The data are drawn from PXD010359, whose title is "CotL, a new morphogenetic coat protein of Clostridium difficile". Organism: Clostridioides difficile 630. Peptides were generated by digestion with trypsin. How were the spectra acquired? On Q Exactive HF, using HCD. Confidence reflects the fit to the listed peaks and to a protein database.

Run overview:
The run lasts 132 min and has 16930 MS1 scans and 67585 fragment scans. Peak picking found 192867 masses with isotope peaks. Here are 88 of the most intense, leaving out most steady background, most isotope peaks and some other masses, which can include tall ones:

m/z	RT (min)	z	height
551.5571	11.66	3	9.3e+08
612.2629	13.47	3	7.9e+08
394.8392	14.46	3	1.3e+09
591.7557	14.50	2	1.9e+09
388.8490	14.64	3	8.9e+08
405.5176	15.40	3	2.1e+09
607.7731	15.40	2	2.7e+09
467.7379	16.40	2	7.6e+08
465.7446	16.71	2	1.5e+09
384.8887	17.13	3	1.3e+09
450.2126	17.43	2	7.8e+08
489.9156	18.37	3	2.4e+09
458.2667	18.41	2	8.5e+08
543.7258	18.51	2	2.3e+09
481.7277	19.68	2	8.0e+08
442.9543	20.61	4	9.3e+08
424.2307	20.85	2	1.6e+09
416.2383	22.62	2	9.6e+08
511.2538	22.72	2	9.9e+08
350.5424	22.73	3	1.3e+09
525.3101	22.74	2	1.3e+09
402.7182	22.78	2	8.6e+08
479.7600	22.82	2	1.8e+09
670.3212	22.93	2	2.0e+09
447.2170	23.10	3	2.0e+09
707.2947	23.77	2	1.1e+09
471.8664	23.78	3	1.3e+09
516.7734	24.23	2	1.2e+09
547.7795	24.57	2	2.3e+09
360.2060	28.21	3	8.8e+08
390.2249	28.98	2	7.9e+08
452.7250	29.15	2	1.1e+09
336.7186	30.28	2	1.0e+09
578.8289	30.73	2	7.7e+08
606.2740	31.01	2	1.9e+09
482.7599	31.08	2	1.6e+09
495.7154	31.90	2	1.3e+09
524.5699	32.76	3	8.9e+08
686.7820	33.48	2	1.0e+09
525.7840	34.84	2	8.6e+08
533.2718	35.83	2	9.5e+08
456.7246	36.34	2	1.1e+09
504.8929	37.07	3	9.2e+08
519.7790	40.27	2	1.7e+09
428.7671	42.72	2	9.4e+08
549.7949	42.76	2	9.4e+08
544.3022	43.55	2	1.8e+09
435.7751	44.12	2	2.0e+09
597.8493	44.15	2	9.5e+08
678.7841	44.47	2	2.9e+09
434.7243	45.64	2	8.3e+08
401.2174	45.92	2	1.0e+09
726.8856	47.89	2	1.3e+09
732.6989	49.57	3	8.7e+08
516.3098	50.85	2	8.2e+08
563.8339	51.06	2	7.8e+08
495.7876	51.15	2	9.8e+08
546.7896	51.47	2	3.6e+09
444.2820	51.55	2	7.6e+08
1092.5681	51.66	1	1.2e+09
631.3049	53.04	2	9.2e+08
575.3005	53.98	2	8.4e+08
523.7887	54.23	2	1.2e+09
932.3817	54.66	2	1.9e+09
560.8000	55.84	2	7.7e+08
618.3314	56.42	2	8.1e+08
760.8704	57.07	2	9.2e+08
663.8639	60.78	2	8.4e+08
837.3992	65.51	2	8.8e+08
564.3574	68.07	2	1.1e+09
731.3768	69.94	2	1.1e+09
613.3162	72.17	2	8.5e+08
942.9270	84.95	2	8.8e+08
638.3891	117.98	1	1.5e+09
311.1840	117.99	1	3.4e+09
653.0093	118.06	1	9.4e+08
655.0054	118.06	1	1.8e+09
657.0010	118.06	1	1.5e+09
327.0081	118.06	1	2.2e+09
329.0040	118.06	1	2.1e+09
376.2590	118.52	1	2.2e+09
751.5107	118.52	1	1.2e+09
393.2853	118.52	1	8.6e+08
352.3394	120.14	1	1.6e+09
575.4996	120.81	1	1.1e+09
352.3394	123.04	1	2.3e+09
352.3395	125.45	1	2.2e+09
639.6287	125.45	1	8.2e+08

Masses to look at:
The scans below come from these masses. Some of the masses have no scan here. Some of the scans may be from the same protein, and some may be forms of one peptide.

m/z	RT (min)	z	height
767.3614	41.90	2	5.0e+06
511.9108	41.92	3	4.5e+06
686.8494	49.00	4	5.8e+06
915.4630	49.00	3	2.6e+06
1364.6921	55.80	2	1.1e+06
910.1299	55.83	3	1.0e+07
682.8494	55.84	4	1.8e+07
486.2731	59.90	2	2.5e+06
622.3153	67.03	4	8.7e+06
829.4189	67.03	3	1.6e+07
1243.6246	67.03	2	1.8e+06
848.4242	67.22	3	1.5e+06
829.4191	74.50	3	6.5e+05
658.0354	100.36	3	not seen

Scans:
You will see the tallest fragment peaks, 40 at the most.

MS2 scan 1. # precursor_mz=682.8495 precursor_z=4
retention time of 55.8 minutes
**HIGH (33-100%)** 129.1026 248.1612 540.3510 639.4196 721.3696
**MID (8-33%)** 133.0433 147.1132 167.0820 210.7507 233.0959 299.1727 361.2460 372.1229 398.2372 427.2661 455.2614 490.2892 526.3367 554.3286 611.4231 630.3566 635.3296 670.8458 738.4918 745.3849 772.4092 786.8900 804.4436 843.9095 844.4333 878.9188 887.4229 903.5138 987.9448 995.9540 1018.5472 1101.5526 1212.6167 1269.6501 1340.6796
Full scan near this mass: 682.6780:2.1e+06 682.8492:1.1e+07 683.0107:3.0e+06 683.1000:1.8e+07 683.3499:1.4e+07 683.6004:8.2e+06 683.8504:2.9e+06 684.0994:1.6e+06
Annotation: 129.1026 is y1-H2O, 133.0433 is immonium C(cam), 147.1132 is y1, 233.0959 is internal-MT, 248.1612 is y2, 299.1727 is internal-GVAA, 361.2460 is y3, 490.2892 is y4, 540.3510 is b6, 611.4231 is a7, 635.3296 is y12++, 639.4196 is b7, 670.8458 is y13++, 721.3696 is y14++, 738.4918 is b8, 786.8900 is y15++, 804.4436 is y7, 843.9095 is y16++, 878.9188 is y17-NH3++, 887.4229 is y17++, 903.5138 is y8, 995.9540 is y19++, 1018.5472 is y9, 1212.6167 is y11, 1269.6501 is y12, 1340.6796 is y13
Peptide: IKGVAAVVGC(cam)SNMTAGGHDVNTVELTK
ID confidence: 0.99
Source protein: Carbon monoxide dehydrogenase (cooS, Q18CR1)

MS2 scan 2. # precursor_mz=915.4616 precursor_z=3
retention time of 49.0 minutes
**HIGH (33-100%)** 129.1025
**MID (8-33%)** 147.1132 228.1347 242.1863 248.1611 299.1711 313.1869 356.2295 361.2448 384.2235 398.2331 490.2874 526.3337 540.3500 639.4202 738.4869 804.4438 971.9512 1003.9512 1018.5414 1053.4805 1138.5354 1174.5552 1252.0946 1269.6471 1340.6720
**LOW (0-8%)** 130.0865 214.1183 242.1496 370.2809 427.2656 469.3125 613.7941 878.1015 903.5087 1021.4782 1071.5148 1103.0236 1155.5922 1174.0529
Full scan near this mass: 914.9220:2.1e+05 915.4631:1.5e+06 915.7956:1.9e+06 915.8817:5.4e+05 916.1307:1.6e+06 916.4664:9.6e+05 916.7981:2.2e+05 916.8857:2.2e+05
Relative to scan 1, the neutral mass is about 15.99 Da heavier. The peaks in common include that scan's y2, y3, y4, y7, y8, y9, y12 and y13. Shifted by that mass, divided by the ion's charge: scan 1's y19++ to 1003.9512.
Annotation: 129.1025 is y1-H2O, 130.0865 is y1-NH3, 147.1132 is y1, 214.1183 is internal-VN, 228.1347 is internal-GVA, 242.1496 is internal-VAA, 242.1863 is b2, 248.1611 is y2, 299.1711 is internal-GVAA, 356.2295 is internal-KGVA, 361.2448 is y3, 469.3125 is b5, 490.2874 is y4, 540.3500 is b6, 639.4202 is b7, 738.4869 is b8, 804.4438 is y7, 903.5087 is y8, 971.9512 is y19-CH4SO++, 1003.9512 is y19++, 1018.5414 is y9, 1021.4782 is y20-CH4SO++, 1053.4805 is y20++, 1103.0236 is y21++, 1138.5354 is y22++, 1155.5922 is y10, 1174.0529 is y23++, 1174.5552 is y23++ isotope, 1252.0946 is y25++, 1269.6471 is y12, 1340.6720 is y13
Peptide: IKGVAAVVGC(cam)SNM(ox)TAGGHDVNTVELTK
ID confidence: 0.99
Source protein: Carbon monoxide dehydrogenase (cooS, Q18CR1)

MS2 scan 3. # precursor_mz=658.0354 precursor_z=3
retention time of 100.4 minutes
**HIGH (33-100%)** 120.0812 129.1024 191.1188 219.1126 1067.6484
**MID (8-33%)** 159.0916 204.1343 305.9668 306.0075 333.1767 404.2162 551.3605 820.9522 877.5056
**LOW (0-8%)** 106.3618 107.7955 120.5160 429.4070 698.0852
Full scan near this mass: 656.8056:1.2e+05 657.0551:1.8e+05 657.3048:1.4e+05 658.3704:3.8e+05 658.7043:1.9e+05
Annotation: 120.0812 is immonium F, 129.1024 is y1-H2O, 159.0916 is immonium W, 191.1188 is a2, 204.1343 is y2, 219.1126 is b2, 333.1767 is y3, 404.2162 is y4, 820.9522 is y15++, 877.5056 is y16++, 1067.6484 is y10
Peptide: AFLGDSWKPLINLIAEGK
ID confidence: 0.90
Source protein: Carbon monoxide dehydrogenase (cooS, Q18CR1)

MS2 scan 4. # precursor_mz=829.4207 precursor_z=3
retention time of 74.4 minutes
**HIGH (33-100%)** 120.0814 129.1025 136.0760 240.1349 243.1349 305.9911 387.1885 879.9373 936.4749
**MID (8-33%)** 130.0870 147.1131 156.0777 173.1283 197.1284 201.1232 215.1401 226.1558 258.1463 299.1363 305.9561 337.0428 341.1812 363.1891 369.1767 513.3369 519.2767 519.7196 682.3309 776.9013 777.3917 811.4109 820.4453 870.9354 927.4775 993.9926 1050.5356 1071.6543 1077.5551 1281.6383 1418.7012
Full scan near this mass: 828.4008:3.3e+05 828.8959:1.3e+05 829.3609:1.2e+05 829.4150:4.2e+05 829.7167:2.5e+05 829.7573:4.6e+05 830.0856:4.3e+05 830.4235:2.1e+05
Annotation: 120.0814 is immonium F, 129.1025 is y1-H2O, 130.0870 is y1-NH3, 147.1131 is y1, 173.1283 is internal-SI-CO, 197.1284 is internal-LT-H2O, 201.1232 is internal-SI, 215.1401 is internal-LT, 226.1558 is internal-PK, 240.1349 is b3-H2O, 243.1349 is internal-IE, 258.1463 is b3, 341.1812 is internal-PKD, 363.1891 is y3, 369.1767 is b4-H2O, 387.1885 is b4, 519.2767 is y5, 682.3309 is internal-PKDHGF, 820.4453 is y8, 870.9354 is y16-H2O++, 879.9373 is y16++, 927.4775 is y17-H2O++, 936.4749 is y17++, 993.9926 is y18++, 1050.5356 is y19++, 1077.5551 is y10, 1281.6383 is y12, 1418.7012 is y13
Peptide: GSIEIDIPKDHGFEQSLTGVSEK
ID confidence: 0.99
Source protein: Carbon monoxide dehydrogenase (cooS, Q18CR1)

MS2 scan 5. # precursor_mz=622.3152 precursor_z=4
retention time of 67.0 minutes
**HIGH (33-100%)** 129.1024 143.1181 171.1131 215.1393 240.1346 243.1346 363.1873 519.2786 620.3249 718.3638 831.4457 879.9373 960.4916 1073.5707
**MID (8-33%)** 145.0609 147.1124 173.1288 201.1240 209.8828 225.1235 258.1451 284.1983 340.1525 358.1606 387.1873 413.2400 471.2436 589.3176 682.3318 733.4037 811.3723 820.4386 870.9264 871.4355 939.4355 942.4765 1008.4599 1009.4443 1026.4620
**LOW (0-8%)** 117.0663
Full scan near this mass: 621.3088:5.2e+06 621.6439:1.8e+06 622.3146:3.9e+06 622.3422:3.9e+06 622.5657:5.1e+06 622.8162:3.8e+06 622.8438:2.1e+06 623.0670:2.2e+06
The same neutral mass as scan 4, at another charge, but 7 min earlier. Recurring here: that scan's b3, b4, y1, y3, y5, y8 and y16++.
Annotation: 117.0663 is a2, 129.1024 is y1-H2O, 145.0609 is b2, 147.1124 is y1, 240.1346 is b3-H2O, 258.1451 is b3, 340.1525 is internal-EID-H2O, 358.1606 is internal-EID, 363.1873 is y3, 387.1873 is b4, 471.2436 is internal-IEID, 519.2786 is y5, 620.3249 is y6, 682.3318 is internal-PKDHGF, 733.4037 is y7, 820.4386 is y8, 870.9264 is y16-H2O++, 871.4355 is y16-H2O++ isotope, 879.9373 is y16++
Peptide: GSIEIDIPKDHGFEQSLTGVSEK
ID confidence: 0.90
Source protein: Carbon monoxide dehydrogenase (cooS, Q18CR1)
Probable co-eluting peptide: AVLELEEEIAK (2+), giving 171.1131 is b2, 284.1983 is b3, 413.2400 is b4, 589.3176 is y5, 718.3638 is y6, 831.4457 is y7, 960.4916 is y8, 1073.5707 is y9

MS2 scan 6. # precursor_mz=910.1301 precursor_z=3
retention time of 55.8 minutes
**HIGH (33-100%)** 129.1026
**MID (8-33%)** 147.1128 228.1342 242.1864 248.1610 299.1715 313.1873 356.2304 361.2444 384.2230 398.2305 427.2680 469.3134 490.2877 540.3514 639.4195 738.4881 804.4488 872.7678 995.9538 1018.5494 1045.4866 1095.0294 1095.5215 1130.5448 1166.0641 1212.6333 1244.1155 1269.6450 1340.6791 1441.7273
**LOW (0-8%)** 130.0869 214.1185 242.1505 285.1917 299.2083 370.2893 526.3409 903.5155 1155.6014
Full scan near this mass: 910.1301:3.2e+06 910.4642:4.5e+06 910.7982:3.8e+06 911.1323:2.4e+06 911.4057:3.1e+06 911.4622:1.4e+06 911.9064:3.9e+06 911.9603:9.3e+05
Same neutral mass as scan 1, at another charge and at about the same time. Shared peaks include that scan's y4, y7, y8, y9, y11, y12, y13 and y19++.
Annotation: 129.1026 is y1-H2O, 130.0869 is y1-NH3, 147.1128 is y1, 214.1185 is internal-VN, 228.1342 is internal-GVA, 242.1505 is internal-VAA, 242.1864 is b2, 248.1610 is y2, 285.1917 is internal-KGV, 299.1715 is internal-GVAA, 299.2083 is b3, 356.2304 is internal-KGVA, 361.2444 is y3, 469.3134 is b5, 490.2877 is y4, 540.3514 is b6, 639.4195 is b7, 738.4881 is b8, 804.4488 is y7, 903.5155 is y8, 995.9538 is y19++, 1018.5494 is y9, 1045.4866 is y20++, 1095.0294 is y21++, 1095.5215 is y21++ isotope, 1130.5448 is y22++, 1155.6014 is y10, 1166.0641 is y23++, 1212.6333 is y11, 1269.6450 is y12, 1340.6791 is y13, 1441.7273 is y14
Peptide: IKGVAAVVGC(cam)SNMTAGGHDVNTVELTK
ID confidence: 0.99
Source protein: Carbon monoxide dehydrogenase (cooS, Q18CR1)

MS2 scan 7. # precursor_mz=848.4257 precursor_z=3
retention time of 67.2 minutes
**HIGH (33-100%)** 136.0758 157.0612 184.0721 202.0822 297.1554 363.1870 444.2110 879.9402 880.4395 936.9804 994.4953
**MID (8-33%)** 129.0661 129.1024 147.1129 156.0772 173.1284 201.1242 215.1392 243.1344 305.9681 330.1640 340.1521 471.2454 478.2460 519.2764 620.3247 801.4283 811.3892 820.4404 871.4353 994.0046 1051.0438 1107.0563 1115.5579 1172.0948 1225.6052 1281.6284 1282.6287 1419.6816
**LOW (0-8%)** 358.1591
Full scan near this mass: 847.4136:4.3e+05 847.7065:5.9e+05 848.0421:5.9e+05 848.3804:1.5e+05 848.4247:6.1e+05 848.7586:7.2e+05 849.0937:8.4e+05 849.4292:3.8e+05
Annotation: 129.1024 is y1-H2O, 147.1129 is y1, 173.1284 is internal-SI-CO, 184.0721 is b2-H2O, 201.1242 is internal-SI, 202.0822 is b2, 215.1392 is internal-LT, 243.1344 is internal-IE, 297.1554 is b3-H2O, 330.1640 is internal-SIE, 340.1521 is internal-EID-H2O, 358.1591 is internal-EID, 363.1870 is y3, 444.2110 is b4, 471.2454 is internal-IEID, 519.2764 is y5, 620.3247 is y6, 820.4404 is y8, 879.9402 is y16++, 880.4395 is y16++ isotope, 1281.6284 is y12
Peptide: (cam)-GSIEIDIPKDHGFEQSLTGVSEK
ID confidence: 0.40
Source protein: Carbon monoxide dehydrogenase (cooS, Q18CR1), if the peptide is right

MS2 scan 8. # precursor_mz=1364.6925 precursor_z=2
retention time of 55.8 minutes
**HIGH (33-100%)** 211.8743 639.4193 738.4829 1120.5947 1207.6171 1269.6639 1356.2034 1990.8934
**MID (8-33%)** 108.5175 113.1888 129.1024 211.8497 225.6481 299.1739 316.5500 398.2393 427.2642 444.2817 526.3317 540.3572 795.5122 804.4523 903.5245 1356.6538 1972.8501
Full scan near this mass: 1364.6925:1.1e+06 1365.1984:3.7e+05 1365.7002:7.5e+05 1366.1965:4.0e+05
The same neutral mass as scan 1, in a different charge state and at about the same time. Shared peaks include that scan's b6, b7, b8, y7, y8 and y12.
Annotation: 129.1024 is y1-H2O, 299.1739 is internal-GVAA, 540.3572 is b6, 639.4193 is b7, 738.4829 is b8, 795.5122 is b9, 804.4523 is y7, 903.5245 is y8, 1269.6639 is y12, 1356.2034 is p-NH3++, 1972.8501 is y19-H2O, 1990.8934 is y19
Peptide: IKGVAAVVGC(cam)SNMTAGGHDVNTVELTK
ID confidence: 0.90
Source protein: Carbon monoxide dehydrogenase (cooS, Q18CR1)

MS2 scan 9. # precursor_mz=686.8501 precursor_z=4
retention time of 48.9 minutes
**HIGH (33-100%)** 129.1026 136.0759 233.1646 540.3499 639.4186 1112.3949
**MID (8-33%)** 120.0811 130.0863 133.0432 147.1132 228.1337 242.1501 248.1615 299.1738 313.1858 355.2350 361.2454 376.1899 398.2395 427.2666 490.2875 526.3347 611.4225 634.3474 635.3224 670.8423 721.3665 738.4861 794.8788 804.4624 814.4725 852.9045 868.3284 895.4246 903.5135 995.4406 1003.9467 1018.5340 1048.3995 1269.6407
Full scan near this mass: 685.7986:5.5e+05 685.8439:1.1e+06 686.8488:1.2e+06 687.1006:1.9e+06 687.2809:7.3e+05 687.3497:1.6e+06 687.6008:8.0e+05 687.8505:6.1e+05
The same neutral mass as scan 2, at another charge and at about the same time. The peaks in common include scan 2's y1, y2, y3, y4, y8, y9, y12 and y19++.
Annotation: 129.1026 is y1-H2O, 130.0863 is y1-NH3, 133.0432 is immonium C(cam), 147.1132 is y1, 228.1337 is internal-GVA, 242.1501 is internal-VAA, 248.1615 is y2, 361.2454 is y3, 490.2875 is y4, 540.3499 is b6, 611.4225 is a7, 635.3224 is y12++, 639.4186 is b7, 670.8423 is y13++, 721.3665 is y14++, 738.4861 is b8, 794.8788 is y15++, 895.4246 is y17++, 903.5135 is y8, 995.4406 is y19-NH3++, 1003.9467 is y19++, 1018.5340 is y9, 1269.6407 is y12
Peptide: IKGVAAVVGC(cam)SNM(ox)TAGGHDVNTVELTK
ID confidence: 0.99
Source protein: Carbon monoxide dehydrogenase (cooS, Q18CR1)

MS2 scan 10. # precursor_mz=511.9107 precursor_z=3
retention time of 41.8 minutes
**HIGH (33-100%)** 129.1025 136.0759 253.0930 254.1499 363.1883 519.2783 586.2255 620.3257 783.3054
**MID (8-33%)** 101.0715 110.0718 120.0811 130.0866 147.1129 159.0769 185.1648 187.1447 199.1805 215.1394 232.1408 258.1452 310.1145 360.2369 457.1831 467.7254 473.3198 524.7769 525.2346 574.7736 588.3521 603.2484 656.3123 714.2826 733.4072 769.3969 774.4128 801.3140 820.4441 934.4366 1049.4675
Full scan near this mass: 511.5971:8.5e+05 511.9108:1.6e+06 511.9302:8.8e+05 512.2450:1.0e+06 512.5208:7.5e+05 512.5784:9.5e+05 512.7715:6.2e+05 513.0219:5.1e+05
Relative to scan 5, this peptide measures about 952.52 Da lighter. The peaks in common include scan 5's y1, y3, y5, y6, y7 and y8.
Annotation: 101.0715 is immonium Q, 110.0718 is immonium H, 120.0811 is immonium F, 129.1025 is y1-H2O, 130.0866 is y1-NH3, 147.1129 is y1, 159.0769 is internal-TG, 187.1447 is internal-LT-CO, 215.1394 is internal-LT, 253.0930 is b2, 258.1452 is y2-H2O, 310.1145 is b3, 363.1883 is y3, 457.1831 is b4, 519.2783 is y5, 586.2255 is b5, 620.3257 is y6, 714.2826 is b6, 733.4072 is y7, 783.3054 is b7-H2O, 801.3140 is b7, 820.4441 is y8
Peptide: DHGFEQSLTGVSEK
ID confidence: 0.99
Source protein: Carbon monoxide dehydrogenase (cooS, Q18CR1)

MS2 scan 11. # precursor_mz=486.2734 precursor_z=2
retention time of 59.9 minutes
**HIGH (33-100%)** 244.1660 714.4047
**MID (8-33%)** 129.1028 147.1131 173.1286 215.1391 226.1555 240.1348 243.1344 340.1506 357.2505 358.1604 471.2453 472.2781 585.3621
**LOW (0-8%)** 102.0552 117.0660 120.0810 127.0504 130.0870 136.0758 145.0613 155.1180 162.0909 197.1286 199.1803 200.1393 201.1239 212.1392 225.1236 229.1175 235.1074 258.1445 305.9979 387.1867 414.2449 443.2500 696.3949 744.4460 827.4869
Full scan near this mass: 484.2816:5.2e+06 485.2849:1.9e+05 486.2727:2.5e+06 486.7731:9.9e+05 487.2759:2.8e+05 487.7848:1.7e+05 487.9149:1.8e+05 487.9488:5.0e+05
Relative to scan 5, this peptide measures about 1514.70 Da lighter. Recurring here: that scan's b2, b3, b4 and y1.
Annotation: 102.0552 is immonium E, 117.0660 is a2, 127.0504 is b2-H2O, 129.1028 is y1-H2O, 130.0870 is y1-NH3, 145.0613 is b2, 147.1131 is y1, 173.1286 is internal-SI-CO, 201.1239 is internal-SI, 215.1391 is internal-IE-CO, 225.1236 is internal-IE-H2O, 226.1555 is y2-H2O, 229.1175 is internal-ID, 240.1348 is b3-H2O, 243.1344 is internal-IE, 244.1660 is y2, 258.1445 is b3, 340.1506 is internal-EID-H2O, 357.2505 is y3, 358.1604 is internal-EID, 387.1867 is b4, 414.2449 is y7++, 443.2500 is internal-SIEI, 471.2453 is internal-IEID, 472.2781 is y4, 585.3621 is y5, 696.3949 is y6-H2O, 714.4047 is y6, 827.4869 is y7
Peptide: GSIEIDIPK
ID confidence: 0.99
Source protein: Carbon monoxide dehydrogenase (cooS, Q18CR1)

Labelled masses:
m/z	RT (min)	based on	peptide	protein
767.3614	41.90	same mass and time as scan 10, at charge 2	DHGFEQSLTGVSEK	cooS
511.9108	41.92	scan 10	DHGFEQSLTGVSEK	cooS
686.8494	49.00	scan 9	IKGVAAVVGC(cam)SNM(ox)TAGGHDVNTVELTK	cooS
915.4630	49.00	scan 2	IKGVAAVVGC(cam)SNM(ox)TAGGHDVNTVELTK	cooS
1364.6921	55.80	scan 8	IKGVAAVVGC(cam)SNMTAGGHDVNTVELTK	cooS
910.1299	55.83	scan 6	IKGVAAVVGC(cam)SNMTAGGHDVNTVELTK	cooS
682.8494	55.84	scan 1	IKGVAAVVGC(cam)SNMTAGGHDVNTVELTK	cooS
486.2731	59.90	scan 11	GSIEIDIPK	cooS
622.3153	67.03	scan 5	GSIEIDIPKDHGFEQSLTGVSEK	cooS
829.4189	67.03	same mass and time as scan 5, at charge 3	GSIEIDIPKDHGFEQSLTGVSEK	cooS
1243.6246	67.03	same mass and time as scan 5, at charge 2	GSIEIDIPKDHGFEQSLTGVSEK	cooS
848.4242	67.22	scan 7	(cam)-GSIEIDIPKDHGFEQSLTGVSEK (only a guess)	cooS, if the peptide is right
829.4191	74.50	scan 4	GSIEIDIPKDHGFEQSLTGVSEK	cooS
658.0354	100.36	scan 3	AFLGDSWKPLINLIAEGK	cooS

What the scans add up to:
- Scans 1, 2, 3, 4, 5, 6, 8, 9, 10 and 11: 5 peptides of Carbon monoxide dehydrogenase (cooS, Q18CR1). These scans cover residues 393-415 and 419-463 of its 633 residues. Scan 7 may belong here too.